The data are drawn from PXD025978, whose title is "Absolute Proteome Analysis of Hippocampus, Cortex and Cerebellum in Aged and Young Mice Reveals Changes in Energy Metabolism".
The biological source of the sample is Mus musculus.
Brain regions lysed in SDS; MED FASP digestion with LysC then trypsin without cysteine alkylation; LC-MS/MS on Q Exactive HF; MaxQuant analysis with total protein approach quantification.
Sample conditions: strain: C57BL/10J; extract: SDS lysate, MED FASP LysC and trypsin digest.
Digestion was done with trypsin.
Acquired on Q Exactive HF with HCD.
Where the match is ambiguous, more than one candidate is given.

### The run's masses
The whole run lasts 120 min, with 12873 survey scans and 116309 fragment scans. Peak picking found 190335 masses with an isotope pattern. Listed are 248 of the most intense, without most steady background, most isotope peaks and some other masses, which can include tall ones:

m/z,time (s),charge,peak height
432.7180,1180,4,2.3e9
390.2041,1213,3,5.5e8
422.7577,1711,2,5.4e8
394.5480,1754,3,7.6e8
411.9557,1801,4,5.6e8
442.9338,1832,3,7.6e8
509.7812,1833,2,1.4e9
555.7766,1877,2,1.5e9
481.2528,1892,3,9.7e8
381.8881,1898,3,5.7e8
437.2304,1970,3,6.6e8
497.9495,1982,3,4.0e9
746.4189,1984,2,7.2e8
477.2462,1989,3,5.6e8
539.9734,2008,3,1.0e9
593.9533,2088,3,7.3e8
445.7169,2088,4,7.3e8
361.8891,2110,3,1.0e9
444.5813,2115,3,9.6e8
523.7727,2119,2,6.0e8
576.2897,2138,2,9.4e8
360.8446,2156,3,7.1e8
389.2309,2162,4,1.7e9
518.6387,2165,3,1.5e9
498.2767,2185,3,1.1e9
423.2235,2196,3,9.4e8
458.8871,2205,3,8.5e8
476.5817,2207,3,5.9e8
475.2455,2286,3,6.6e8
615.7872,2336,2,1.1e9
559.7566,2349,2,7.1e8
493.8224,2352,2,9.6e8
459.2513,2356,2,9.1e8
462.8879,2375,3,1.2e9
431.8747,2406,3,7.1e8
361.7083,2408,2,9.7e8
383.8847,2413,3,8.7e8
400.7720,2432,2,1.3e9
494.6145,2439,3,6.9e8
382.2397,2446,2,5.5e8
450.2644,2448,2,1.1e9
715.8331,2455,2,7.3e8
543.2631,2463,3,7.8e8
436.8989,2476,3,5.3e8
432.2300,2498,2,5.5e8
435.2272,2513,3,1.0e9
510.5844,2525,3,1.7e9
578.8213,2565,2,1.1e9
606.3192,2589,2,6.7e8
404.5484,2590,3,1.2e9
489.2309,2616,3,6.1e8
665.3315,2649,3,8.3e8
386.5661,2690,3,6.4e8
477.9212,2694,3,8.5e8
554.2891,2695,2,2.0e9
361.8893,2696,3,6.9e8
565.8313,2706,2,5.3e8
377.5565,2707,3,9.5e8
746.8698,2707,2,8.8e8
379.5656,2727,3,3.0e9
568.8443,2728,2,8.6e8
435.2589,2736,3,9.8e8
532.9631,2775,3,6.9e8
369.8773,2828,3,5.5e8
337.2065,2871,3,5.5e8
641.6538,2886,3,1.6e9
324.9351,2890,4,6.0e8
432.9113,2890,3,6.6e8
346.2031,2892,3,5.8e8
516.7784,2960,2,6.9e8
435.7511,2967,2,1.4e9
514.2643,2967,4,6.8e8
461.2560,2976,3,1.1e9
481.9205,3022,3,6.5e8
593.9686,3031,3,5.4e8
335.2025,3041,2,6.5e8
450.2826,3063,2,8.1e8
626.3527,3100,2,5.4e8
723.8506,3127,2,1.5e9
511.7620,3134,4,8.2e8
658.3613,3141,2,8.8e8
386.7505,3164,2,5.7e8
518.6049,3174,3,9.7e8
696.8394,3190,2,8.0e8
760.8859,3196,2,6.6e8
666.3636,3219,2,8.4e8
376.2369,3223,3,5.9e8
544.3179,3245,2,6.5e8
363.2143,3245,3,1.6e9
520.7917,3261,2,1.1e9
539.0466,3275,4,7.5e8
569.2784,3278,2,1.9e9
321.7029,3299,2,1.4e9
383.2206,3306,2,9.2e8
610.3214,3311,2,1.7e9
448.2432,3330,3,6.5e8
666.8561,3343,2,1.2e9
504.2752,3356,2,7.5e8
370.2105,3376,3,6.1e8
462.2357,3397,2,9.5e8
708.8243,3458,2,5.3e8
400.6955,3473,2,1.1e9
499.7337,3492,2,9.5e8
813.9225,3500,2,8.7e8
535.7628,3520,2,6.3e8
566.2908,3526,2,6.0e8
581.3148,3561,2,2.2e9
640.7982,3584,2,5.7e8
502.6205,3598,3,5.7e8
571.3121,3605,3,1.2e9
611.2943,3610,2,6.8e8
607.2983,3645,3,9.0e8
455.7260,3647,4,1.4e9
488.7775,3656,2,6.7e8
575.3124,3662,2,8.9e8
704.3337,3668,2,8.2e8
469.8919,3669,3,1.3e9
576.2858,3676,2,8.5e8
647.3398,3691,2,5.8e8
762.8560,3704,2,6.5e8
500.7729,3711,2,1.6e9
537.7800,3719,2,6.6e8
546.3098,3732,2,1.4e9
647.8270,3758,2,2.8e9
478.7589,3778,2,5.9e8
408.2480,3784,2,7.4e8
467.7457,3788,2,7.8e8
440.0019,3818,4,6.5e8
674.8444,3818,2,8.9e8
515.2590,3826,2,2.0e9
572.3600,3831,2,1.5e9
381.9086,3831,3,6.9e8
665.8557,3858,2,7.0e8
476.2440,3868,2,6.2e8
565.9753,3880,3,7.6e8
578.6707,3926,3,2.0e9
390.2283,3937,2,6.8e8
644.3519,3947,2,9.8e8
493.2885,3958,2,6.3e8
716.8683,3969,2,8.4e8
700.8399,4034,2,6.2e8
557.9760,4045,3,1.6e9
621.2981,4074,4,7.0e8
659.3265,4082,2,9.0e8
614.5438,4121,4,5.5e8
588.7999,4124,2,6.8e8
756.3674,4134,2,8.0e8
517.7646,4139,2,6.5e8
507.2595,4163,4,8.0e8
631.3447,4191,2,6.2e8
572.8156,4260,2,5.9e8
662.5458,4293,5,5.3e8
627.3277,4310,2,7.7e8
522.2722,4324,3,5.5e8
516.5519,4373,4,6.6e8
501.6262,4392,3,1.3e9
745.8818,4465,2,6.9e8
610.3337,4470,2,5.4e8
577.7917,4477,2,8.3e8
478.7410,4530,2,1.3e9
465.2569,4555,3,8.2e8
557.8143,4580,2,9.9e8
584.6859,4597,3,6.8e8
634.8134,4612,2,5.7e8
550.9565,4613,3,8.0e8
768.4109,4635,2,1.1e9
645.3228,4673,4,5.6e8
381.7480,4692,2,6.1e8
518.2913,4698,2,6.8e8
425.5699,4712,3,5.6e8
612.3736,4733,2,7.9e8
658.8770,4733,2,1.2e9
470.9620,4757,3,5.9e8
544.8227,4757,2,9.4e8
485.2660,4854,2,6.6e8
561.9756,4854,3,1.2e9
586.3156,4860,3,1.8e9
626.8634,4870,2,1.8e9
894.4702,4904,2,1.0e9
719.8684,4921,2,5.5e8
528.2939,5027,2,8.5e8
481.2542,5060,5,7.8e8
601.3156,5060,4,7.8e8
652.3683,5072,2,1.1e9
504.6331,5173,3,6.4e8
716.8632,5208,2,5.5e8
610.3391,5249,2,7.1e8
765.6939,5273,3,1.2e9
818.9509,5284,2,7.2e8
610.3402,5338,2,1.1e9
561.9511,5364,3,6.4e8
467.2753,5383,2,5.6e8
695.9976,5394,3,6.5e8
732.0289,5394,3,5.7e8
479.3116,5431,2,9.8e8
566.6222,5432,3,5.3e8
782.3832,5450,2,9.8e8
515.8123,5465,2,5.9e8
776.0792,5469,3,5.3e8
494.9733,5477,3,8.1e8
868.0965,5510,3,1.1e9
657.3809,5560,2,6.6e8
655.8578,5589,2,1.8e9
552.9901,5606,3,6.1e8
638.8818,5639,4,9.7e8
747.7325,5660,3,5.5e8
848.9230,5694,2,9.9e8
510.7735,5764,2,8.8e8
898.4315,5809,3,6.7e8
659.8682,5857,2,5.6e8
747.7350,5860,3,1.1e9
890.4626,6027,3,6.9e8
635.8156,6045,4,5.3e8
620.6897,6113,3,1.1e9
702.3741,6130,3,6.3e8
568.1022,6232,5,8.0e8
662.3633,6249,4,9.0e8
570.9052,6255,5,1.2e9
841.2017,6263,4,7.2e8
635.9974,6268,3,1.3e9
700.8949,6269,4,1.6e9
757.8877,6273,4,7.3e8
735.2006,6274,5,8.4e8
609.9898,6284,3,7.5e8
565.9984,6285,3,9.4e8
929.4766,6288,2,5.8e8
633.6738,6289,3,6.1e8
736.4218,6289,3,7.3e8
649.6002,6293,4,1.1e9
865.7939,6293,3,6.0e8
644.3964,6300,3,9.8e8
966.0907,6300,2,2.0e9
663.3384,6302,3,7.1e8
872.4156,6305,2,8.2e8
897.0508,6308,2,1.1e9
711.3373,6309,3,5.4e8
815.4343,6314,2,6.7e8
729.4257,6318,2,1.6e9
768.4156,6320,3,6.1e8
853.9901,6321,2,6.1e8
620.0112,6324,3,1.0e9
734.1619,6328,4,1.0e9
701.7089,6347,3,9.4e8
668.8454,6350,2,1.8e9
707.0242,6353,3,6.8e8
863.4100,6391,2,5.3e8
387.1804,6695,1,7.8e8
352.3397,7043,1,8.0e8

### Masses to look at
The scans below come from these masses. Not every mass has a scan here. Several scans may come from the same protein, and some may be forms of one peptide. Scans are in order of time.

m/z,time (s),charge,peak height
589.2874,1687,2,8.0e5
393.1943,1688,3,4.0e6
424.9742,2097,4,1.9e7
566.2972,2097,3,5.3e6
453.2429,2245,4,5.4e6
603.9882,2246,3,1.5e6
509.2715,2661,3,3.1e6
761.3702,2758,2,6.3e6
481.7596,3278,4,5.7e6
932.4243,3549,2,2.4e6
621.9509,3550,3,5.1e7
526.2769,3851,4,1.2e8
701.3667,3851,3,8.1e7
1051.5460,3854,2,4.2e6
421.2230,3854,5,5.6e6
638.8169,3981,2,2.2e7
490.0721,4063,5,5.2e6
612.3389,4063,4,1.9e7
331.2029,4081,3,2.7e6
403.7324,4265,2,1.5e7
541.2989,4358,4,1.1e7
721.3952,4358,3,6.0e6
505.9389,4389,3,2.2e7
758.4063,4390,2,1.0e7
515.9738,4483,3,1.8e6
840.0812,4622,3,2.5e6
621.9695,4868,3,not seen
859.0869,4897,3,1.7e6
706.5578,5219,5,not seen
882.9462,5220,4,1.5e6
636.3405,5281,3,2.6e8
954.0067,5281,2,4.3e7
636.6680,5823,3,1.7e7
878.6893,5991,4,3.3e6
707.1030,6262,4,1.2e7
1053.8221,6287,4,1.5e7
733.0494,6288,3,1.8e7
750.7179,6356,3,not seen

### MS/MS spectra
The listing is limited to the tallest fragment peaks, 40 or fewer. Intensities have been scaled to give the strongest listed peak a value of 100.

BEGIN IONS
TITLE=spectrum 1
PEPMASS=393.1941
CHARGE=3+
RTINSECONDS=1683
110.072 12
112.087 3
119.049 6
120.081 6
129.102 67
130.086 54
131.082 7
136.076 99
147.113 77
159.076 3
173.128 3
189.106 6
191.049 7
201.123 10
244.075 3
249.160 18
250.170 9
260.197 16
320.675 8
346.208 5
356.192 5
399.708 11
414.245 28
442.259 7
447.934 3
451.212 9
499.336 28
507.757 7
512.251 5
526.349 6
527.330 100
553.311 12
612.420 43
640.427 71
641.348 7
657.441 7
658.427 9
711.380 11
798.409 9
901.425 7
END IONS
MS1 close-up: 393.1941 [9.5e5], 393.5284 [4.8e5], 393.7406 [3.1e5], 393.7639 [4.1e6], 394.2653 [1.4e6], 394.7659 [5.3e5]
Ranked matches:
1) YLCSASSYRK, 0.99
From: Alpha-internexin (Ina, P46660)
Assignments: 136.076 [imm. Y]; 147.113 [y1]; 129.102 [y1-H2O]; 130.086 [y1-NH3]; 249.160 [a2]; 553.311 [y4]; 711.380 [y6]; 399.708 [y7++]; 798.409 [y7]; 451.212 [y8++]; 320.675 [y5++]; 901.425 [y8]; 507.757 [y9++]; 131.082 [int(SA-CO)]; 191.049 [int(CS)]; 356.192 [y6++]; 112.087 [imm. R-NH3]; 159.076 [int(SA)]

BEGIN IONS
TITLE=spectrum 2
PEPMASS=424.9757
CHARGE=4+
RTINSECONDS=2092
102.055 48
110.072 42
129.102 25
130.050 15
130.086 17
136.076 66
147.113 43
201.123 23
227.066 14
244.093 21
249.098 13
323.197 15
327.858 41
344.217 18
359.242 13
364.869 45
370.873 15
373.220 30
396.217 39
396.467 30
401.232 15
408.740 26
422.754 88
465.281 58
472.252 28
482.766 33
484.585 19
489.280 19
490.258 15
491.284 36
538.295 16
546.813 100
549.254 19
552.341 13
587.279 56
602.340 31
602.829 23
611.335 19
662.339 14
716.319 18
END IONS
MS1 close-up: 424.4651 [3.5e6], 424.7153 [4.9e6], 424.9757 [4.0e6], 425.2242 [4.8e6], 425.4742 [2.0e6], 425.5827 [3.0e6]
Ranked matches:
1) DLRSDEHVRTELAR, 0.99
From: Rho-related GTP-binding protein RhoB (Rhob, P62746)
Assignments: 422.754 [y7++]; 587.279 [b5]; 102.055 [imm. E]; 110.072 [imm. H]; 327.858 [y8+++]; 396.217 [y13++++]; 491.284 [y8++]; 482.766 [y8-NH3++]; 373.220 [y6++]; 396.467 [y13++++ iso1]; 472.252 [b4]; 201.123 [a2]; 484.585 [b12+++]; 716.319 [b6]; 370.873 [y9+++]; 490.258 [y12+++]; 359.242 [y3]

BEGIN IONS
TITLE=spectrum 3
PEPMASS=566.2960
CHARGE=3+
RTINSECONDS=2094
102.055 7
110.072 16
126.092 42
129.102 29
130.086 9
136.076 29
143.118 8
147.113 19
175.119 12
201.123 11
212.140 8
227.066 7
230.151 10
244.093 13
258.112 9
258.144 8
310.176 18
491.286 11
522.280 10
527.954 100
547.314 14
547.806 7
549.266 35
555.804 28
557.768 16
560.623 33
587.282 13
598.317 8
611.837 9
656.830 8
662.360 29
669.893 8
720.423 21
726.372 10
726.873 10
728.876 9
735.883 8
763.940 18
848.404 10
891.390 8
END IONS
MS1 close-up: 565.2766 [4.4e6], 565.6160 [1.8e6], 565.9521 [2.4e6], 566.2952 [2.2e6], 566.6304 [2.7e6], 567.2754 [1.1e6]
Ranked matches:
1) DLRSDEHVRTELAR, 0.90
From: Rho-related GTP-binding protein RhoB (Rhob, P62746)
Assignments: 527.954 [y13+++]; 560.623 [prec-NH3+++]; 555.804 [y9++]; 110.072 [imm. H]; 587.282 [b5]; 175.119 [y1]; 491.286 [y8++]; 201.123 [a2]; 726.873 [b12++ iso1]; 726.372 [b12++]; 522.280 [int(EHVR)]; 656.830 [y11++]; 102.055 [imm. E]

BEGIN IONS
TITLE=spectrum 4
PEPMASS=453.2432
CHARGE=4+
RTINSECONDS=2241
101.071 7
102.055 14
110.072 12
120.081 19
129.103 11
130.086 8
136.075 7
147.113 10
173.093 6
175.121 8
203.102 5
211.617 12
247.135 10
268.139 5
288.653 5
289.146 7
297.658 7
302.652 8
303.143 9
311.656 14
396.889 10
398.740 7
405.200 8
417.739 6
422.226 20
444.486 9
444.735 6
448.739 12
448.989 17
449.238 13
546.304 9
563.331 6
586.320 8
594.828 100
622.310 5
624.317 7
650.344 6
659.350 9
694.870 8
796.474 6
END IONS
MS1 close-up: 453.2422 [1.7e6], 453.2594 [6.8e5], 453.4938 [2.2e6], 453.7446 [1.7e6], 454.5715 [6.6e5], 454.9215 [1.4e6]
Ranked matches:
1) QRHAEPSRVGELFQR, 0.90
From: Alpha-internexin (Ina, P46660)
Assignments: 594.828 [y10++]; 422.226 [b3]; 120.081 [imm. F]; 448.989 [prec-NH3++++]; 311.656 [b5++]; 102.055 [imm. E]; 449.238 [prec-NH3++++ iso1]; 110.072 [imm. H]; 211.617 [b3++]; 448.739 [prec-H2O++++]; 396.889 [y10+++]; 247.135 [b4++]; 546.304 [y9++]; 303.143 [b5-NH3++]; 659.350 [y11++]; 302.652 [b5-H2O++]; 694.870 [y12++]; 586.320 [y10-NH3++]; 175.121 [y1]; 405.200 [b3-NH3]; 624.317 [b11++]; 101.071 [a1]; 563.331 [y4]; 650.344 [y11-H2O++]; 203.102 [b3-NH3++]; 268.139 [b2-NH3]; 622.310 [b5]

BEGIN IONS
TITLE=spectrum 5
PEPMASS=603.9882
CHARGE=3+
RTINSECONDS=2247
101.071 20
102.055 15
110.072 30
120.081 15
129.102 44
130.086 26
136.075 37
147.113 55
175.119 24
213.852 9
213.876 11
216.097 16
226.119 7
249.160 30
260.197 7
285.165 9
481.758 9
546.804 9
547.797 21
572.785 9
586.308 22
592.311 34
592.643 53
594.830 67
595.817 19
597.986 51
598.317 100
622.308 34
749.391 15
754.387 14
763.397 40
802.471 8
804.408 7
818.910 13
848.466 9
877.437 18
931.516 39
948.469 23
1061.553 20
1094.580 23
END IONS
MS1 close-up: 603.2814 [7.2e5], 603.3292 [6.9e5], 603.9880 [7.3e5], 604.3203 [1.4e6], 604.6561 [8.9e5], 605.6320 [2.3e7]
The same neutral mass as scan 4, at another charge and at about the same time. The peaks in common include that scan's b5, y1 and y10++.
Ranked matches:
1) QRHAEPSRVGELFQR, 0.90
From: Alpha-internexin (Ina, P46660)
Assignments: 598.317 [prec-NH3+++]; 594.830 [y10++]; 597.986 [prec-H2O+++]; 763.397 [y13++]; 622.308 [b5]; 110.072 [imm. H]; 175.119 [y1]; 586.308 [y10-NH3++]; 1061.553 [b9]; 101.071 [a1]; 102.055 [imm. E]; 120.081 [imm. F]; 749.391 [y6]; 754.387 [b13++]; 285.165 [b2]; 848.466 [y7]; 481.758 [b8++]

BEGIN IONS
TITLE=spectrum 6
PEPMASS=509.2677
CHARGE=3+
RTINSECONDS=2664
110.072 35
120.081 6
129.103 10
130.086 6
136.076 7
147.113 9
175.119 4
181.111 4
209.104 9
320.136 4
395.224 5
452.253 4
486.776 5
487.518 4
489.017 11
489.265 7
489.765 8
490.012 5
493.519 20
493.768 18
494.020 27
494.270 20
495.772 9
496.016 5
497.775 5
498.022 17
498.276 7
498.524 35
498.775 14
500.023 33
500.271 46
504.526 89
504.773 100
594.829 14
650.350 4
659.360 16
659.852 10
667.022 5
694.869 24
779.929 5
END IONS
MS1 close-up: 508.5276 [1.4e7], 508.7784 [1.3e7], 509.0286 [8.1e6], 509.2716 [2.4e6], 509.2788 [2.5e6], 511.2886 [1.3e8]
Against scan 4, this peptide measures about 284.16 Da lighter. The peaks in common include scan 4's y1, y10++ and y12++.
Ranked matches:
1) HAEPSRVGELFQR, 0.90
From: Alpha-internexin (Ina, P46660)
Assignments: 110.072 [imm. H]; 694.869 [y12++]; 494.270 [y8-NH3++]; 594.829 [y10++]; 209.104 [b2]; 120.081 [imm. F]; 181.111 [a2]; 320.136 [b3-H2O]; 175.119 [y1]; 650.350 [y11-H2O++]

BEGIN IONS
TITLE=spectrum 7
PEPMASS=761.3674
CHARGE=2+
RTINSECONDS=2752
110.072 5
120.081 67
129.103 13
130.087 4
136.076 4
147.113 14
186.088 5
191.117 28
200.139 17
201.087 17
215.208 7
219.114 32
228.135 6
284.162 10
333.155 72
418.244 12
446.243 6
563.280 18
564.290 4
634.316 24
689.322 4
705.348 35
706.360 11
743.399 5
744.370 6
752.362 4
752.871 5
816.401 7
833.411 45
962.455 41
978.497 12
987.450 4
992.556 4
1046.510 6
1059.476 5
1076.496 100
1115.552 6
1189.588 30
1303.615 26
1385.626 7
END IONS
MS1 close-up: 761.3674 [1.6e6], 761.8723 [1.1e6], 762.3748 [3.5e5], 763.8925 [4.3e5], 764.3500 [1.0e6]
Ranked matches:
1) FANLNEQAARSTEA, 0.99
From: Alpha-internexin (Ina, P46660)
Assignments: 1076.496 [y10]; 333.155 [b3]; 120.081 [imm. F]; 833.411 [y8]; 962.455 [y9]; 705.348 [y7]; 219.114 [b2]; 1189.588 [y11]; 191.117 [a2]; 1303.615 [b12]; 634.316 [y6]; 563.280 [y5]; 200.139 [int(NL-CO)]; 201.087 [y2-H2O]; 418.244 [a4]; 228.135 [int(NL)]; 446.243 [b4]; 1115.552 [b10]; 1059.476 [y10-NH3]; 186.088 [int(AN)]; 689.322 [b6]; 752.362 [prec-H2O++]

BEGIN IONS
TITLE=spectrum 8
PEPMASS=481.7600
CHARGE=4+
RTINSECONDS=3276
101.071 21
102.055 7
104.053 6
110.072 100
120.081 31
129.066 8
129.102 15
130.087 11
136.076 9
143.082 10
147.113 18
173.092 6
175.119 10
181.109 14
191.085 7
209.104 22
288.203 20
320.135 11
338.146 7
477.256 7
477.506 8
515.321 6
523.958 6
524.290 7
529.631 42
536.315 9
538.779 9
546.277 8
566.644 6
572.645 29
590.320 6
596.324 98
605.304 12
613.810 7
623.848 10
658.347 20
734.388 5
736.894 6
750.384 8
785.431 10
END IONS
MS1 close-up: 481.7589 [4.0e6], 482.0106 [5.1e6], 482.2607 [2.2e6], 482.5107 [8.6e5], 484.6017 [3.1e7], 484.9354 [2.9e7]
Ranked matches:
1) HAEPSRVGELFQRELR, 0.90
From: Alpha-internexin (Ina, P46660)
Assignments: 110.072 [imm. H]; 596.324 [y15+++]; 529.631 [y13+++]; 120.081 [imm. F]; 572.645 [y14+++]; 209.104 [b2]; 101.071 [imm. Q]; 288.203 [y2]; 181.109 [a2]; 320.135 [b3-H2O]; 785.431 [y13-NH3++]; 175.119 [y1]; 623.848 [y10++]; 538.779 [b10++]; 546.277 [b14+++]; 477.506 [prec-NH3++++]; 338.146 [b3]; 102.055 [imm. E]; 477.256 [prec-H2O++++]

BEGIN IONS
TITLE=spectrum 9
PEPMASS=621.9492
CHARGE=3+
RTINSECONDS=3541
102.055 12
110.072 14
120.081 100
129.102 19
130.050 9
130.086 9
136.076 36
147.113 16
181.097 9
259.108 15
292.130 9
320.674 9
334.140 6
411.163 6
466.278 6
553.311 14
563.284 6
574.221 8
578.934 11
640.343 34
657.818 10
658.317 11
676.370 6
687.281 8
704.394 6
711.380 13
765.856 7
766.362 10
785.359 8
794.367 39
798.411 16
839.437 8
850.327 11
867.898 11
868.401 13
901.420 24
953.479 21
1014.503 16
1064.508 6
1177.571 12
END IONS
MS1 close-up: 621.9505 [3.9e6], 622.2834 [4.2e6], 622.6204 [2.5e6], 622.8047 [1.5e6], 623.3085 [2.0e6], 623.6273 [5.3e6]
Relative to scan 1, the neutral mass is about 686.27 Da heavier. Shared peaks include that scan's y1, y4, y5++, y6, y7 and y8.
Ranked matches:
1) [Acetyl]-SFGSEHYLCSASSYRK, 0.99
From: Alpha-internexin (Ina, P46660)
Assignments: 120.081 [imm. F]; 794.367 [y14++]; 136.076 [imm. Y]; 640.343 [y5]; 901.420 [y8]; 129.102 [y1-H2O]; 798.411 [y7]; 1014.503 [y9]; 147.113 [y1]; 259.108 [b2-H2O]; 110.072 [imm. H]; 553.311 [y4]; 868.401 [y15++ iso1]; 711.380 [y6]; 1177.571 [y10]; 102.055 [a1]; 867.898 [y15++]; 578.934 [y15+++]; 658.317 [y11++ iso1]; 657.818 [y11++]; 766.362 [y13++ iso1]; 320.674 [y5++]; 130.086 [y1-NH3]; 130.050 [b1]; 687.281 [b6]; 785.359 [y14-H2O++]; 765.856 [y13++]; 466.278 [y3]; 334.140 [b3]; 411.163 [int(GSEH)]
Looks chimeric with: YQNYIMEGVK (2+), giving 292.130 [b2]; 563.284 [y5]; 676.370 [y6]; 839.437 [y7]; 953.479 [y8]

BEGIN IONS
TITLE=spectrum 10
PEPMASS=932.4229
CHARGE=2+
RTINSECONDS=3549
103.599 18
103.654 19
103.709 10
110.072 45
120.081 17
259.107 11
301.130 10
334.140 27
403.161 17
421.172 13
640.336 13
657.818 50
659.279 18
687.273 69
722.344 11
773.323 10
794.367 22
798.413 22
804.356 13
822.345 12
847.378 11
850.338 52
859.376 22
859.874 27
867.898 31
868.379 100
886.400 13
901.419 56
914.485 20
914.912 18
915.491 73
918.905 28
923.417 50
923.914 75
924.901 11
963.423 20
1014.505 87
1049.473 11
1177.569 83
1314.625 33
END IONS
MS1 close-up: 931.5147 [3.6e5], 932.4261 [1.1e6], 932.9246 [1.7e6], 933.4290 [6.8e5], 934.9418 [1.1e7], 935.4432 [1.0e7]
The same neutral mass as scan 9, at another charge and at about the same time. Shared peaks include that scan's y5, y7, y8, y9, y10, y11++, y14++ and y15++.
Ranked matches:
1) [Acetyl]-SFGSEHYLCSASSYRK, 0.99
From: Alpha-internexin (Ina, P46660)
Assignments: 1014.505 [y9]; 1177.569 [y10]; 923.914 [prec-NH3++]; 687.273 [b6]; 901.419 [y8]; 850.338 [b7]; 657.818 [y11++]; 923.417 [prec-H2O++]; 110.072 [imm. H]; 1314.625 [y11]; 867.898 [y15++]; 334.140 [b3]; 859.874 [b15++ iso1]; 794.367 [y14++]; 859.376 [b15++]; 798.413 [y7]; 963.423 [b8]; 659.279 [a6]; 120.081 [imm. F]; 403.161 [b4-H2O]; 640.336 [y5]; 421.172 [b4]; 822.345 [a7]; 259.107 [b2-H2O]; 722.344 [y12++]; 301.130 [int(HY)]

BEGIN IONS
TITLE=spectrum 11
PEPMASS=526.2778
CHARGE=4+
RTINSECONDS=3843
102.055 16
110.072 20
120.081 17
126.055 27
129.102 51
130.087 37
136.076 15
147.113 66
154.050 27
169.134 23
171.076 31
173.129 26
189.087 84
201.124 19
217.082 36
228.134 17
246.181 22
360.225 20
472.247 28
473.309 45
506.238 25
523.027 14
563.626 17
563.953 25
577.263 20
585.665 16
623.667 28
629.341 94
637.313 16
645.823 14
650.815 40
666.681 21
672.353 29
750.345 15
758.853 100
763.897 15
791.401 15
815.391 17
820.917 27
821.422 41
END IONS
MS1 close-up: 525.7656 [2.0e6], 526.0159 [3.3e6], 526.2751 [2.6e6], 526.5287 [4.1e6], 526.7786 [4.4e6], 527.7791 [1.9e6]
Ranked matches:
1) SEMARHLREYQDLLNVK, 0.99
From: Alpha-internexin (Ina, P46660)
Assignments: 758.853 [b12++]; 629.341 [y15+++]; 189.087 [a2]; 147.113 [y1]; 129.102 [y1-H2O]; 473.309 [y4]; 130.087 [y1-NH3]; 217.082 [b2]; 672.353 [y16+++]; 506.238 [b12+++]; 246.181 [y2]; 360.225 [y3]; 110.072 [imm. H]; 815.391 [b13++]; 228.134 [int(LN)]; 637.313 [b10++]; 585.665 [y14+++]; 102.055 [imm. E]; 136.076 [imm. Y]; 750.345 [b12-NH3++]

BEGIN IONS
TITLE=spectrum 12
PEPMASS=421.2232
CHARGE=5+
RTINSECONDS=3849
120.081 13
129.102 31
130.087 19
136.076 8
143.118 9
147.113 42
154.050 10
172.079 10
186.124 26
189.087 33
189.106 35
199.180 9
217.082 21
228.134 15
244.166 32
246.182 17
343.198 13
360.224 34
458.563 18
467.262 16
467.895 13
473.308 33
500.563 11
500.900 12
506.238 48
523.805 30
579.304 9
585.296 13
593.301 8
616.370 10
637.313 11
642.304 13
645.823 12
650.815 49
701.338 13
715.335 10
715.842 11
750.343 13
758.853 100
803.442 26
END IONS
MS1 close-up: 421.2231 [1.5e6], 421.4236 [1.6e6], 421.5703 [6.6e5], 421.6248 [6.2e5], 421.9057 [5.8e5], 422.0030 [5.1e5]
The same neutral mass as scan 11, at another charge and at about the same time. Recurring here: scan 11's b2, b10++, b12++, b12+++, y1, y2, y3 and y4.
Ranked matches:
1) SEMARHLREYQDLLNVK, 0.99
From: Alpha-internexin (Ina, P46660)
Assignments: 758.853 [b12++]; 506.238 [b12+++]; 147.113 [y1]; 360.224 [y3]; 473.308 [y4]; 189.087 [a2]; 129.102 [y1-H2O]; 217.082 [b2]; 130.087 [y1-NH3]; 246.182 [y2]; 228.134 [int(LN)]; 467.895 [b11+++]; 701.338 [b11++]; 750.343 [b12-NH3++]; 343.198 [y3-NH3]; 637.313 [b10++]; 136.076 [imm. Y]

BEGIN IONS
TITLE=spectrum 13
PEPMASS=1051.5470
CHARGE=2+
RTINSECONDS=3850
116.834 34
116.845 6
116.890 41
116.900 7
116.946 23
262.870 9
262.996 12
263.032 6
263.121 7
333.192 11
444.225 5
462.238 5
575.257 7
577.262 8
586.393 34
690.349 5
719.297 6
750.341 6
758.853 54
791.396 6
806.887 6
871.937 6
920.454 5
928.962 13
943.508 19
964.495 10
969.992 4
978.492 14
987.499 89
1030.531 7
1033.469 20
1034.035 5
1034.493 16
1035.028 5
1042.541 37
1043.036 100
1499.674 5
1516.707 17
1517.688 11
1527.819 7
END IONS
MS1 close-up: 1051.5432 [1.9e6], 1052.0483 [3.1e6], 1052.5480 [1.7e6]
Ranked matches:
1) SEMARHLREYQDLLNVK, 0.90
From: Alpha-internexin (Ina, P46660)
Assignments: 1043.036 [prec-NH3++]; 758.853 [b12++]; 1042.541 [prec-H2O++]; 586.393 [y5]; 943.508 [y15++]; 1516.707 [b12]; 978.492 [b16++]; 928.962 [b15++]; 1527.819 [y12]; 575.257 [b5]; 750.341 [b12-NH3++]; 871.937 [b14++]; 806.887 [b13-NH3++]; 1499.674 [b12-NH3]

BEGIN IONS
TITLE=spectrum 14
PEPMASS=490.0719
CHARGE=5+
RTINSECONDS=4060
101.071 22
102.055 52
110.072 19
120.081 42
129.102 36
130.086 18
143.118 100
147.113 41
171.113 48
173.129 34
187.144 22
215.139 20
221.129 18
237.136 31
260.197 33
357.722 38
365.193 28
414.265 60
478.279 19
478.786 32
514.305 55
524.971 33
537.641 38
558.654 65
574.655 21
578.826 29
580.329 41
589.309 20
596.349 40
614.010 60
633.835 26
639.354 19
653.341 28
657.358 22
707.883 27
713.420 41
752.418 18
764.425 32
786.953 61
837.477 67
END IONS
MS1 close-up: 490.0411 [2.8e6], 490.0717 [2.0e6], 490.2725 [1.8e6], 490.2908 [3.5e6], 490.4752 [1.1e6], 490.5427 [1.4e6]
Ranked matches:
1) VHQLETQNRALEAELAALRQR, 0.99
From: Alpha-internexin (Ina, P46660)
Assignments: 414.265 [y7++]; 614.010 [y16+++]; 514.305 [y9++]; 102.055 [imm. E]; 580.329 [y15+++]; 357.722 [y6++]; 537.641 [y14+++]; 478.786 [y8++]; 237.136 [b2]; 578.826 [y10++]; 365.193 [b3]; 101.071 [imm. Q]; 589.309 [b10++]; 215.139 [y5+++]; 478.279 [b4]; 110.072 [imm. H]

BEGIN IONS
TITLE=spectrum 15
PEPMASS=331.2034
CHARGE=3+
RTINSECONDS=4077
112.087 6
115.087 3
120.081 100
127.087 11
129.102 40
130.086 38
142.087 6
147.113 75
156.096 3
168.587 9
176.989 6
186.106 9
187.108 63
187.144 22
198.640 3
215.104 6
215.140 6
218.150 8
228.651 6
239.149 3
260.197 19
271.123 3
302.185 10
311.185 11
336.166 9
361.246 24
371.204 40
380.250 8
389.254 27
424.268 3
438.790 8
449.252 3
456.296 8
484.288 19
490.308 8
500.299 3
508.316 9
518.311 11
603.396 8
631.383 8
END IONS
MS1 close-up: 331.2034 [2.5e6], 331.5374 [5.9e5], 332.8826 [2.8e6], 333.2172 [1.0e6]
Ranked matches:
1) DVRIFTLK, 0.99
From: Nucleoporin SEH1 (Seh1l, Q8R2U0)
Assignments: 120.081 [imm. F]; 147.113 [y1]; 187.108 [a2]; 371.204 [b3]; 129.102 [y1-H2O]; 130.086 [y1-NH3]; 389.254 [y6++]; 361.246 [y3]; 187.144 [int(TL-CO)]; 484.288 [b4]; 260.197 [y2]; 518.311 [int(RIFT)]; 186.106 [b3++]; 508.316 [y4]; 380.250 [y6-H2O++]; 438.790 [y7++]; 456.296 [a4]; 603.396 [y5-H2O]; 490.308 [y4-H2O]; 215.140 [int(TL)]; 215.104 [b2]; 112.087 [imm. R-NH3]

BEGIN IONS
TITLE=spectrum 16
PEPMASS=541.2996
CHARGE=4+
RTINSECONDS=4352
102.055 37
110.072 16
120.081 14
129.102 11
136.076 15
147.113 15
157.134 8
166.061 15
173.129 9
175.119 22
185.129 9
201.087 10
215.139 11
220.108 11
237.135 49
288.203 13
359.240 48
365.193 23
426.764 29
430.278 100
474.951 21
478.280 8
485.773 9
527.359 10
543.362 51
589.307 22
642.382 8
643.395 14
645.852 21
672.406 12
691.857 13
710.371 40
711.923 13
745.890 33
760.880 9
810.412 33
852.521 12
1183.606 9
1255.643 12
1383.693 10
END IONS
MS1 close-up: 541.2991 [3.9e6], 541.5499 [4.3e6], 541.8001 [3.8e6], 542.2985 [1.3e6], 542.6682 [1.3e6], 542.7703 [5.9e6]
Against scan 14, the neutral mass is about 284.15 Da lighter. Recurring here: scan 14's b2, b3, b4 and b10++.
Ranked matches:
1) VHQLETQNRALEAELAALR, 0.99
From: Alpha-internexin (Ina, P46660)
Assignments: 430.278 [y4]; 543.362 [y5]; 237.135 [b2]; 359.240 [y3]; 710.371 [b12++]; 102.055 [imm. E]; 745.890 [b13++]; 810.412 [b14++]; 365.193 [b3]; 589.307 [b10++]; 175.119 [y1]; 645.852 [b11++]; 110.072 [imm. H]; 288.203 [y2]; 672.406 [y6]; 201.087 [int(EA)]; 185.129 [int(AL)]; 157.134 [int(AL-CO)]; 478.280 [b4]

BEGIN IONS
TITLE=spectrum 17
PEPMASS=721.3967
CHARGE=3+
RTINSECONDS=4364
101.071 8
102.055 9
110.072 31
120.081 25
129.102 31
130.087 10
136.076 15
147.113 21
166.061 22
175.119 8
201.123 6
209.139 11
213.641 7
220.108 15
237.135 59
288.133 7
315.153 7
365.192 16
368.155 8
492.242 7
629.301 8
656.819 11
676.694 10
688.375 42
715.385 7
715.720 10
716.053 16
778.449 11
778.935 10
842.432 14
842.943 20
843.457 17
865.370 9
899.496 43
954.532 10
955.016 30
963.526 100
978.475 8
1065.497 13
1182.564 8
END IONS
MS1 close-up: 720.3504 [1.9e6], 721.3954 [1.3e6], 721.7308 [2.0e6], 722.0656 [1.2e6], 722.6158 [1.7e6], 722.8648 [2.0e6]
Same neutral mass as scan 16, in a different charge state and at about the same time. Shared peaks include scan 16's b2, b3 and y1.
Ranked matches:
1) VHQLETQNRALEAELAALR, 0.60
From: Alpha-internexin (Ina, P46660), if the peptide is right
Assignments: 963.526 [y17++]; 237.135 [b2]; 899.496 [y16++]; 688.375 [y18+++]; 110.072 [imm. H]; 955.016 [y17-NH3++]; 842.943 [y15++]; 716.053 [prec-NH3+++ iso1]; 365.192 [b3]; 209.139 [a2]; 715.720 [prec-NH3+++]; 102.055 [imm. E]; 175.119 [y1]; 101.071 [imm. Q]; 715.385 [prec-H2O+++]

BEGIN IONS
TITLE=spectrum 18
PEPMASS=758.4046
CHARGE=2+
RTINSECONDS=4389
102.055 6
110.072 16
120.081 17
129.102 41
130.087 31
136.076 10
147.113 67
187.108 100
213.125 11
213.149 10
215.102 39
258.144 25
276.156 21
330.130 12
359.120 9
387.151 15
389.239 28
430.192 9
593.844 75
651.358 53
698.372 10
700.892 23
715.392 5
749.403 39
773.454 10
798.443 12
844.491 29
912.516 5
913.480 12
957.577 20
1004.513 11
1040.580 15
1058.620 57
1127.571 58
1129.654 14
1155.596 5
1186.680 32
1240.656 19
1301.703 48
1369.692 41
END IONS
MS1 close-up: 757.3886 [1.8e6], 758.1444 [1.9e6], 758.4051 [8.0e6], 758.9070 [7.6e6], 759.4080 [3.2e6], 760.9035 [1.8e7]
Ranked matches:
1) DVDGATLARLDLEK, 0.99
From: Alpha-internexin (Ina, P46660)
Assignments: 187.108 [a2]; 593.844 [y11++]; 147.113 [y1]; 1127.571 [b11]; 1058.620 [y9]; 651.358 [y12++]; 1301.703 [y12]; 1369.692 [b13]; 129.102 [y1-H2O]; 215.102 [b2]; 749.403 [prec-H2O++]; 1186.680 [y11]; 130.087 [y1-NH3]; 844.491 [y7]; 389.239 [y3]; 258.144 [y2-H2O]; 700.892 [y13++]; 276.156 [y2]; 957.577 [y8]; 1240.656 [b12]; 387.151 [b4]; 1129.654 [y10]; 330.130 [b3]; 773.454 [y6]; 102.055 [imm. E]

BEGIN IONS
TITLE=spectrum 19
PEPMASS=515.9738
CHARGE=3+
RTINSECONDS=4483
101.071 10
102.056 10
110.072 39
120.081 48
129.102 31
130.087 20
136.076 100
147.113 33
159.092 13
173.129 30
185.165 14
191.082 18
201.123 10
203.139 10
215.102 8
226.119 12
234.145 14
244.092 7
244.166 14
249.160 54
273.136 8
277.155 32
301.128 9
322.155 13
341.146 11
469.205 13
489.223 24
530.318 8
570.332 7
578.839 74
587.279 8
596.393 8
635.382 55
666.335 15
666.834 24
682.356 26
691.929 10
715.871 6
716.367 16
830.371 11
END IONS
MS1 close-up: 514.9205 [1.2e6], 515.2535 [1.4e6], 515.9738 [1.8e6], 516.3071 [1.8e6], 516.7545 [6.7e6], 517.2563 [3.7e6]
Ranked matches:
1) YLLPPRILSSTASK, 0.90
From: Alpha-internexin (Ina, P46660)
Assignments: 136.076 [imm. Y]; 578.839 [y11++]; 635.382 [y12++]; 249.160 [a2]; 147.113 [y1]; 277.155 [b2]; 129.102 [y1-H2O]; 173.129 [int(LS-CO)]; 130.087 [y1-NH3]; 234.145 [y2]; 201.123 [int(LS)]; 691.929 [y13++]; 530.318 [y10++]; 570.332 [y11-NH3++]

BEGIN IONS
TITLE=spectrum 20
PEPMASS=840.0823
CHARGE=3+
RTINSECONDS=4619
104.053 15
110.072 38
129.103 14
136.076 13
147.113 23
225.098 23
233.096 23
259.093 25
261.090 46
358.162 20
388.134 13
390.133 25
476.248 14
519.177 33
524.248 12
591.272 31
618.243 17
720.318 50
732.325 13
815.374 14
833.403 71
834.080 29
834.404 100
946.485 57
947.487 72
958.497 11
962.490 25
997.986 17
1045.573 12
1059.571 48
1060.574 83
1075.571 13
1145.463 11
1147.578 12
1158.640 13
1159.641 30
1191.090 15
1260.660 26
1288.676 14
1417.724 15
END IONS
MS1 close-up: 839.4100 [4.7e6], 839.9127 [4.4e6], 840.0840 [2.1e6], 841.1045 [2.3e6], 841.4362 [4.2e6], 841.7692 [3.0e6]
Ranked matches:
1) HSAEVAGYQDSIGQLESDLRNTK, 0.90
From: Alpha-internexin (Ina, P46660)
Assignments: 834.404 [prec-NH3+++]; 110.072 [imm. H]; 834.080 [prec-H2O+++]; 1260.660 [y11]; 962.490 [y8]; 225.098 [b2]; 147.113 [y1]; 997.986 [y18++]; 1191.090 [y22++]; 815.374 [b8]; 129.103 [y1-H2O]; 1075.571 [y9]; 136.076 [imm. Y]; 524.248 [b5]; 1147.578 [y21++]; 1145.463 [b11]

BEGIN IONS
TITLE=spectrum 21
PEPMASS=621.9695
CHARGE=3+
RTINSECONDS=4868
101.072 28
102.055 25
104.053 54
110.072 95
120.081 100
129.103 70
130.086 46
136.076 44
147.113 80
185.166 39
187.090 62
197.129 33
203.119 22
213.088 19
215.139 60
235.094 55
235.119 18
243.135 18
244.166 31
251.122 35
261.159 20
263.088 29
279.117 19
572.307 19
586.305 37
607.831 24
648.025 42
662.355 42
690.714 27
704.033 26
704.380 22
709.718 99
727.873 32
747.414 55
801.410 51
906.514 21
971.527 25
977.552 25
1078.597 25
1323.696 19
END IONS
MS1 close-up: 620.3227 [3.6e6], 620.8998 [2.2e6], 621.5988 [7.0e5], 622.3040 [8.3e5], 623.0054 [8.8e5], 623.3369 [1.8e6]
Ranked matches:
1) MMFMSSATAFQRITNK, 0.99
From: Microsomal glutathione S-transferase 1 (Mgst1, Q91VS7)
Assignments: 120.081 [imm. F]; 147.113 [y1]; 129.103 [y1-H2O]; 235.094 [a2]; 104.053 [imm. M]; 801.410 [y14++]; 130.086 [y1-NH3]; 662.355 [y12++]; 727.873 [y13++]; 263.088 [b2]; 101.072 [imm. Q]; 977.552 [y8]; 1078.597 [y9]; 906.514 [y7]; 261.159 [y2]; 1323.696 [y12]

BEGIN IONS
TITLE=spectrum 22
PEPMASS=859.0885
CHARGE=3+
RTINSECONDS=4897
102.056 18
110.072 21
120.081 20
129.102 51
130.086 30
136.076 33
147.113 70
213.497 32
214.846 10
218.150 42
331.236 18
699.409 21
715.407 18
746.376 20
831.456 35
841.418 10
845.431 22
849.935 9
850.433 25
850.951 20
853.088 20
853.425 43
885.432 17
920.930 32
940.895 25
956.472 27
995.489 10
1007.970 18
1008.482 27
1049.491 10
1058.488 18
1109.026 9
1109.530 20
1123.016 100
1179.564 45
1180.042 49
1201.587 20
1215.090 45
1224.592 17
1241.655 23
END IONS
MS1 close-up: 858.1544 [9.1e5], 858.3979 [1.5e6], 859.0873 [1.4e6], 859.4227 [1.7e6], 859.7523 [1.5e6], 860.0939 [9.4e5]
Ranked matches:
1) [Acetyl]-MNAARTGYRVFSANSTAACTELAK, 0.90
From: Phosphoribosyl pyrophosphate synthase-associated protein 1 (Prpsap1, Q9D0M1)
Assignments: 1123.016 [b21++]; 147.113 [y1]; 129.102 [y1-H2O]; 1179.564 [y12]; 1215.090 [b23++]; 853.425 [prec-NH3+++]; 218.150 [y2]; 136.076 [imm. Y]; 920.930 [b17++]; 130.086 [y1-NH3]; 956.472 [b18++]; 1201.587 [y23++]; 120.081 [imm. F]; 853.088 [prec-H2O+++]; 102.056 [imm. E]; 1007.970 [b19++]; 1058.488 [b20++]; 331.236 [y3]; 885.432 [b16++]; 995.489 [y19++]; 1049.491 [b20-H2O++]

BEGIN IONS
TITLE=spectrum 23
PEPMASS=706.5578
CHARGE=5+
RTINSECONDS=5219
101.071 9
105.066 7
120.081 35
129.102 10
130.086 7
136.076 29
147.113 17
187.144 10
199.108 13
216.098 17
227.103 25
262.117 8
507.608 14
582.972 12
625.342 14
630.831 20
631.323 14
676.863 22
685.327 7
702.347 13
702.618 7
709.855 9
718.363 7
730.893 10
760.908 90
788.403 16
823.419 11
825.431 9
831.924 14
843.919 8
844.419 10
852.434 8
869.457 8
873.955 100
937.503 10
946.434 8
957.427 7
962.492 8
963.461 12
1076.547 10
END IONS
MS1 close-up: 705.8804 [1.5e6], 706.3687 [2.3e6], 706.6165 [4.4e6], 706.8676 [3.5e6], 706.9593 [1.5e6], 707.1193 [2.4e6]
Ranked matches:
1) QILELEERHSAEVAGYQDSIGQLESDLRNTK, 0.90
From: Alpha-internexin (Ina, P46660)
Assignments: 136.076 [imm. Y]; 630.831 [y11++]; 147.113 [y1]; 788.403 [y14++]; 831.924 [b15++]; 823.419 [b15-NH3++]; 129.102 [y1-H2O]; 730.893 [y13++]; 844.419 [y15-NH3++ iso1]; 709.855 [b12-NH3++]; 101.071 [a1]; 843.919 [y15-NH3++]; 962.492 [y8]; 852.434 [y15++]; 130.086 [y1-NH3]; 718.363 [b12++]

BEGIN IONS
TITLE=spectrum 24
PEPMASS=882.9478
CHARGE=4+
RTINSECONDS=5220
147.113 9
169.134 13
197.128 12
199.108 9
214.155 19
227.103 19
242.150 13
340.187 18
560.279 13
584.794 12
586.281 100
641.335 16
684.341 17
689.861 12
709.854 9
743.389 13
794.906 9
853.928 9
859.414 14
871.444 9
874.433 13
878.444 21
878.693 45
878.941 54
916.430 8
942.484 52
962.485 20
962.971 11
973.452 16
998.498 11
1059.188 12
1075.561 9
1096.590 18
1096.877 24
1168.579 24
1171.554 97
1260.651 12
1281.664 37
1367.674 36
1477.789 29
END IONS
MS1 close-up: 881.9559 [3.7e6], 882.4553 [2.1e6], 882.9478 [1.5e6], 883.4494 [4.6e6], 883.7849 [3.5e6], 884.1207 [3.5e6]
Compared with scan 20, the neutral mass is about 1010.54 Da heavier. Recurring here: that scan's y1, y8, y9 and y11.
Ranked matches:
1) QILELEERHSAEVAGYQDSIGQLESDLRNTK, 0.60
From: Alpha-internexin (Ina, P46660), if the peptide is right
Assignments: 878.941 [prec-NH3++++ iso1]; 878.693 [prec-NH3++++]; 878.444 [prec-H2O++++]; 962.485 [y8]; 214.155 [a2]; 242.150 [b2]; 1260.651 [y11]; 709.854 [b12-NH3++]; 147.113 [y1]; 1075.561 [y9]; 794.906 [b14-NH3++]

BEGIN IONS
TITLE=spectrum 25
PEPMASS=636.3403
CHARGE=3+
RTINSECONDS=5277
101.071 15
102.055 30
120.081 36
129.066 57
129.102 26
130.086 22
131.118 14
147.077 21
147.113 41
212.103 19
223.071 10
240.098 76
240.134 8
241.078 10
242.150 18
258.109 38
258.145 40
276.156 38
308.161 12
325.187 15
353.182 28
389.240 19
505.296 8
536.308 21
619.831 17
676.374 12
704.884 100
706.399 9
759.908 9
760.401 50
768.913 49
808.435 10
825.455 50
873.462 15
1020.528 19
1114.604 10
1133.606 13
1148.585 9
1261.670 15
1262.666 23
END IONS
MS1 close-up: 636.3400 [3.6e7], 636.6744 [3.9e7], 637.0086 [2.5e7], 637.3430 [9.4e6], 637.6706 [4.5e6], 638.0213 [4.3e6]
Ranked matches:
1) EQLQGLNDRFAVFIEK, 0.99
From: Alpha-internexin (Ina, P46660)
Assignments: 704.884 [y12++]; 240.098 [b2-H2O]; 825.455 [y14++]; 760.401 [y13-NH3++]; 768.913 [y13++]; 147.113 [y1]; 258.145 [y2-H2O]; 258.109 [b2]; 276.156 [y2]; 120.081 [imm. F]; 102.055 [a1]; 353.182 [b3-H2O]; 129.102 [y1-H2O]; 130.086 [y1-NH3]; 536.308 [y4]; 389.240 [y3]; 242.150 [int(QL)]; 619.831 [y10++]; 101.071 [imm. Q]; 676.374 [y11++]; 759.908 [y13-H2O++]; 505.296 [y8++]

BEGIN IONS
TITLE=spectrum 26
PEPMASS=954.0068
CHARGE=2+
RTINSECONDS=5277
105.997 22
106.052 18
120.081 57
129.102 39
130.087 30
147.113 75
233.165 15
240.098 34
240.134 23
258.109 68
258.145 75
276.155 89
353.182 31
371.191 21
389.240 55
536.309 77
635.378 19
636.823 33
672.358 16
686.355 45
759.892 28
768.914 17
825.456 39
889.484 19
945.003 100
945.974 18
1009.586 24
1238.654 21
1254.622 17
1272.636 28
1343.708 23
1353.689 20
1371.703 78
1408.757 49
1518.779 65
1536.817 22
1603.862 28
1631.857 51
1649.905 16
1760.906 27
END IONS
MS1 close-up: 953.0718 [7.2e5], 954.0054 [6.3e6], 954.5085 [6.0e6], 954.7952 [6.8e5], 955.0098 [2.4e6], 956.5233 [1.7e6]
The same neutral mass as scan 25, at another charge and at about the same time. Recurring here: that scan's b2, y1, y2, y3, y4, y13++ and y14++.
Ranked matches:
1) EQLQGLNDRFAVFIEK, 0.99
From: Alpha-internexin (Ina, P46660)
Assignments: 945.003 [prec-H2O++]; 276.155 [y2]; 1371.703 [b12]; 536.309 [y4]; 258.145 [y2-H2O]; 147.113 [y1]; 258.109 [b2]; 1518.779 [b13]; 120.081 [imm. F]; 389.240 [y3]; 1631.857 [b14]; 1408.757 [y12]; 686.355 [b12++]; 129.102 [y1-H2O]; 825.456 [y14++]; 240.098 [b2-H2O]; 636.823 [b11++]; 353.182 [b3-H2O]; 130.087 [y1-NH3]; 759.892 [b13++]; 1603.862 [a14]; 1272.636 [b11]; 1760.906 [b15]; 1009.586 [y8]; 1343.708 [a12]; 1536.817 [y13]; 1238.654 [y10]; 371.191 [b3]; 1353.689 [b12-H2O]; 635.378 [y5]; 889.484 [y15++]; 768.914 [y13++]; 1254.622 [b11-H2O]; 1649.905 [y14]

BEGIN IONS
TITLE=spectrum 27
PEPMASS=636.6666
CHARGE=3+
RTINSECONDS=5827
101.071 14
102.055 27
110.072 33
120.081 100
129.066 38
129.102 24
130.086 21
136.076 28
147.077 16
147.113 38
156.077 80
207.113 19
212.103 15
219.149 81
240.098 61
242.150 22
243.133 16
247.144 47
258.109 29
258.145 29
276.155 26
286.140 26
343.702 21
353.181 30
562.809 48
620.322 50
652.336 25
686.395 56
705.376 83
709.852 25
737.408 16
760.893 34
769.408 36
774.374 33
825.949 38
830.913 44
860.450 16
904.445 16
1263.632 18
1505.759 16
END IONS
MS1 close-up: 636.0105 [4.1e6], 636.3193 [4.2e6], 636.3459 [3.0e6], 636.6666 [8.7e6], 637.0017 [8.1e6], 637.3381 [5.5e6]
Relative to scan 25, the neutral mass is about 0.98 Da heavier. The peaks in common include scan 25's b2, y1 and y2. Moved by the same mass, divided by the ion's charge: scan 25's y10++ to 620.322, y12++ to 705.376, y13++ to 769.408, y14++ to 825.949.
Ranked matches:
1) EQLQGLN[Deamidated]DRFAVFIEK, 0.90
From: Alpha-internexin (Ina, P46660)
Assignments: 120.081 [imm. F]; 705.376 [y12++]; 219.149 [int(VF-CO)]; 240.098 [b2-H2O]; 620.322 [y10++]; 562.809 [y9++]; 247.144 [int(VF)]; 825.949 [y14++]; 147.113 [y1]; 769.408 [y13++]; 760.893 [y13-NH3++]; 353.181 [b3-H2O]; 258.109 [b2]; 258.145 [y2-H2O]; 102.055 [a1]; 286.140 [int(GLN[Deamidated])]; 276.155 [y2]; 652.336 [b6-NH3]; 129.102 [y1-H2O]; 242.150 [int(QL)]; 130.086 [y1-NH3]; 243.133 [int(IE)]; 101.071 [imm. Q]

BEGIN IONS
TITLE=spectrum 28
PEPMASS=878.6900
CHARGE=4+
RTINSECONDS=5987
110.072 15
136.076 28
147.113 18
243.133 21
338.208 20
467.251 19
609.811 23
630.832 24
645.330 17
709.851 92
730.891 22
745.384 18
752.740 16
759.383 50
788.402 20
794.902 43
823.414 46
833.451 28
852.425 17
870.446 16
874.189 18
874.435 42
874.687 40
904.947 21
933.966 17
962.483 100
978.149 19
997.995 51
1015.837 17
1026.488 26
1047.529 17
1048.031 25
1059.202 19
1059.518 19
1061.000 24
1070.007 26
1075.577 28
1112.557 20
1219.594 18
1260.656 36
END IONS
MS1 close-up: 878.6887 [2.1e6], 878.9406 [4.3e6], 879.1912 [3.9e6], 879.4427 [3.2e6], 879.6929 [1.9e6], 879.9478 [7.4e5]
Relative to scan 23, the neutral mass is about 17.02 Da lighter. Recurring here: scan 23's y1, y11++, y13++, y14++ and y15++. Shifted by that mass, divided by the ion's charge: scan 23's b12++ to 709.851, b15++ to 823.414.
Ranked matches:
1) [Gln->pyro-Glu]-QILELEERHSAEVAGYQDSIGQLESDLRNTK, 0.99
From: Alpha-internexin (Ina, P46660)
Assignments: 709.851 [b12++]; 997.995 [y18++]; 759.383 [b13++]; 823.414 [b15++]; 794.902 [b14++]; 874.435 [prec-NH3++++]; 874.687 [prec-NH3++++ iso1]; 1260.656 [y11]; 1075.577 [y9]; 136.076 [imm. Y]; 833.451 [y7]; 1070.007 [b19++]; 1026.488 [b18++]; 1048.031 [y19++ iso1]; 1061.000 [b19-H2O++]; 630.832 [y11++]; 609.811 [b10++]; 730.891 [y13++]; 904.947 [b16++]; 243.133 [int(LE)]; 338.208 [b3]; 788.402 [y14++]; 467.251 [b4]; 978.149 [y26+++]; 874.189 [prec-H2O++++]; 147.113 [y1]; 645.330 [b11++]; 852.425 [y15++]; 1047.529 [y19++]; 1015.837 [y27+++]; 933.966 [y16++]; 110.072 [imm. H]

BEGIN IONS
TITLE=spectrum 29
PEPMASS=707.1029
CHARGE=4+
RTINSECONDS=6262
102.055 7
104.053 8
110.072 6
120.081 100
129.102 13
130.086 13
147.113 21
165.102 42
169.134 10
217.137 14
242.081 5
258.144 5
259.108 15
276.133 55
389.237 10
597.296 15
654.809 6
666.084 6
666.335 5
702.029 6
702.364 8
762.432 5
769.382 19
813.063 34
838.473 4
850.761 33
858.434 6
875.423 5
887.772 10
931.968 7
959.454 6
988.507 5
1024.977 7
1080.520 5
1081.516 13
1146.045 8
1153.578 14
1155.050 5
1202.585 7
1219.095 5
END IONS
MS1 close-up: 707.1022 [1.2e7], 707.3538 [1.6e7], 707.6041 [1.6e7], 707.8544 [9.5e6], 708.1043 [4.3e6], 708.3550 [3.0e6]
Ranked matches:
1) FQIMSDQIIGRIDDMSSRIDDLEK, 0.90
From: Heat shock factor-binding protein 1 (Hsbp1, Q9CQZ1)
Assignments: 120.081 [imm. F]; 276.133 [b2]; 813.063 [b21+++]; 850.761 [b22+++]; 147.113 [y1]; 769.382 [y20+++]; 597.296 [y10++]; 259.108 [b2-NH3]; 1153.578 [y20++]; 129.102 [y1-H2O]; 130.086 [y1-NH3]; 389.237 [y3]; 702.364 [y18+++ iso1]; 104.053 [imm. M]; 931.968 [y16++]; 102.055 [imm. E]; 702.029 [y18+++]; 654.809 [y11++]; 875.423 [y15++]; 258.144 [y2-H2O]; 988.507 [y17++]; 1219.095 [b21++]

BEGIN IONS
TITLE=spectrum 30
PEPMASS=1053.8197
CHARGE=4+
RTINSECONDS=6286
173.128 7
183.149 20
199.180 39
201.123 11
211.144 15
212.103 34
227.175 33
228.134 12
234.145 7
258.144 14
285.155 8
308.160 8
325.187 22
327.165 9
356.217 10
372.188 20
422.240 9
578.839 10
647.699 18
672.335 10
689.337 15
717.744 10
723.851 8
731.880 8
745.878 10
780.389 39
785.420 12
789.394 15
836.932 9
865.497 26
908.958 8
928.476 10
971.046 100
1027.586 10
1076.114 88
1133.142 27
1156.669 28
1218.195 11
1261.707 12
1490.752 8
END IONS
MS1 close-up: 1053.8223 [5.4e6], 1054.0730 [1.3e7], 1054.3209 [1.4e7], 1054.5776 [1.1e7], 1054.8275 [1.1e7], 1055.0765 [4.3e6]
Ranked matches:
1) LLEGEETRFSTGGLSISGLNPLPNPSYLLPPRILSSTASK, 0.90
From: Alpha-internexin (Ina, P46660)
Assignments: 971.046 [y18++]; 1076.114 [y20++]; 199.180 [a2]; 780.389 [b15-H2O++]; 212.103 [int(NP)]; 227.175 [b2]; 1156.669 [y11]; 1133.142 [y21++]; 865.497 [y16++]; 325.187 [int(LNP)]; 183.149 [int(PL-CO)]; 372.188 [int(SGLN)]; 647.699 [y18+++]; 789.394 [b15++]; 689.337 [b13++]; 211.144 [int(PL)]; 258.144 [int(GLS)]; 1261.707 [y24++]; 228.134 [int(LN)]; 1218.195 [y23++]; 201.123 [int(LS)]; 745.878 [b14++]; 928.476 [b8]; 578.839 [y11++]; 356.217 [b3]; 717.744 [y20+++]; 1027.586 [y19++]; 672.335 [int(PNPSYL)]; 836.932 [b16-H2O++]; 422.240 [int(NPLP)]; 1490.752 [b14]; 908.958 [b18-H2O++]; 285.155 [int(GLN)]; 234.145 [y2]; 173.128 [int(LS-CO)]

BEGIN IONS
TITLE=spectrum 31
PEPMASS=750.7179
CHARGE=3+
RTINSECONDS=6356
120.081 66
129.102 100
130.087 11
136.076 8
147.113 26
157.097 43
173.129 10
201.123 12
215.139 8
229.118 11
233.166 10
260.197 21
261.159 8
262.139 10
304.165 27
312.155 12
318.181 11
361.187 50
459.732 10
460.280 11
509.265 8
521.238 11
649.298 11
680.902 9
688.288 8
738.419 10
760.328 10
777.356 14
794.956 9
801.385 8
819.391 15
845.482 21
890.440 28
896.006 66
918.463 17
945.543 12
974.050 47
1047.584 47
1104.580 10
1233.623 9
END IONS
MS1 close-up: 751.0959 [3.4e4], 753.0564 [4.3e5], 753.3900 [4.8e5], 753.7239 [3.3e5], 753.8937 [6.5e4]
Ranked matches:
1) TM[Oxidation]QDITLVVETLLQQMQDK, 0.99
From: Heat shock factor-binding protein 1 (Hsbp1, Q9CQZ1)
Assignments: 129.102 [y1-H2O]; 890.440 [y7]; 147.113 [y1]; 918.463 [b8]; 819.391 [b7]; 777.356 [y6]; 521.238 [y4]; 130.087 [y1-NH3]; 649.298 [y5]; 262.139 [y2]; 1104.580 [y9]; 760.328 [y6-NH3]; 1233.623 [y10]; 801.385 [b7-H2O]

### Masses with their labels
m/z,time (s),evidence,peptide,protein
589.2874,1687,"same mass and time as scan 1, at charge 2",YLCSASSYRK,Ina
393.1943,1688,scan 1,YLCSASSYRK,Ina
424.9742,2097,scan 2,DLRSDEHVRTELAR,Rhob
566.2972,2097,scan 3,DLRSDEHVRTELAR,Rhob
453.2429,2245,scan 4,QRHAEPSRVGELFQR,Ina
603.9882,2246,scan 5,QRHAEPSRVGELFQR,Ina
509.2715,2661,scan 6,HAEPSRVGELFQR,Ina
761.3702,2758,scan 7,FANLNEQAARSTEA,Ina
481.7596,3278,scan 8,HAEPSRVGELFQRELR,Ina
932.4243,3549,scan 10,[Acetyl]-SFGSEHYLCSASSYRK,Ina
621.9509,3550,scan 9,[Acetyl]-SFGSEHYLCSASSYRK,Ina
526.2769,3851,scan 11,SEMARHLREYQDLLNVK,Ina
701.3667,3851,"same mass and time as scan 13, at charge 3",SEMARHLREYQDLLNVK,Ina
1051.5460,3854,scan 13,SEMARHLREYQDLLNVK,Ina
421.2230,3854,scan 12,SEMARHLREYQDLLNVK,Ina
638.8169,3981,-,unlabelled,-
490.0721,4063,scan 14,VHQLETQNRALEAELAALRQR,Ina
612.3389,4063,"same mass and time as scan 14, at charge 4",VHQLETQNRALEAELAALRQR,Ina
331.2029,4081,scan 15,DVRIFTLK,Seh1l
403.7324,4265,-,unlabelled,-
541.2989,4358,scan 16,VHQLETQNRALEAELAALR,Ina
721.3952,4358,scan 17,VHQLETQNRALEAELAALR (uncertain),"Ina, if the peptide is right"
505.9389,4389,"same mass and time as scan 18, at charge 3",DVDGATLARLDLEK,Ina
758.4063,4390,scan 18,DVDGATLARLDLEK,Ina
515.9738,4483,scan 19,YLLPPRILSSTASK,Ina
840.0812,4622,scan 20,HSAEVAGYQDSIGQLESDLRNTK,Ina
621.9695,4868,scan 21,MMFMSSATAFQRITNK,Mgst1
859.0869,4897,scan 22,[Acetyl]-MNAARTGYRVFSANSTAACTELAK,Prpsap1
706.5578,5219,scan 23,QILELEERHSAEVAGYQDSIGQLESDLRNTK,Ina
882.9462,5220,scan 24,QILELEERHSAEVAGYQDSIGQLESDLRNTK (uncertain),"Ina, if the peptide is right"
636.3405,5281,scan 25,EQLQGLNDRFAVFIEK,Ina
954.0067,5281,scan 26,EQLQGLNDRFAVFIEK,Ina
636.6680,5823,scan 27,EQLQGLN[Deamidated]DRFAVFIEK,Ina
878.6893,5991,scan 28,[Gln->pyro-Glu]-QILELEERHSAEVAGYQDSIGQLESDLRNTK,Ina
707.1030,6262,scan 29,FQIMSDQIIGRIDDMSSRIDDLEK,Hsbp1
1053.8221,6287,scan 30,LLEGEETRFSTGGLSISGLNPLPNPSYLLPPRILSSTASK,Ina
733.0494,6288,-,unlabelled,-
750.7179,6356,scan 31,TM[Oxidation]QDITLVVETLLQQMQDK,Hsbp1

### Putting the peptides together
- Scans 1, 4, 5, 6, 7, 8, 9, 10, 11, 12, 13, 14, 16, 18, 19, 20, 23, 25, 26, 27, 28 and 30: 15 peptides of Alpha-internexin (Ina, P46660). These scans cover residues 2-17, 96-148, 202-215, 291-304, 339-386 and 399-438 of its 501 residues. Scans 17 and 24 may belong here too.
- Scans 29 and 31: 2 peptides of Heat shock factor-binding protein 1 (Hsbp1, Q9CQZ1). These scans cover residues 8-50 of its 76 residues.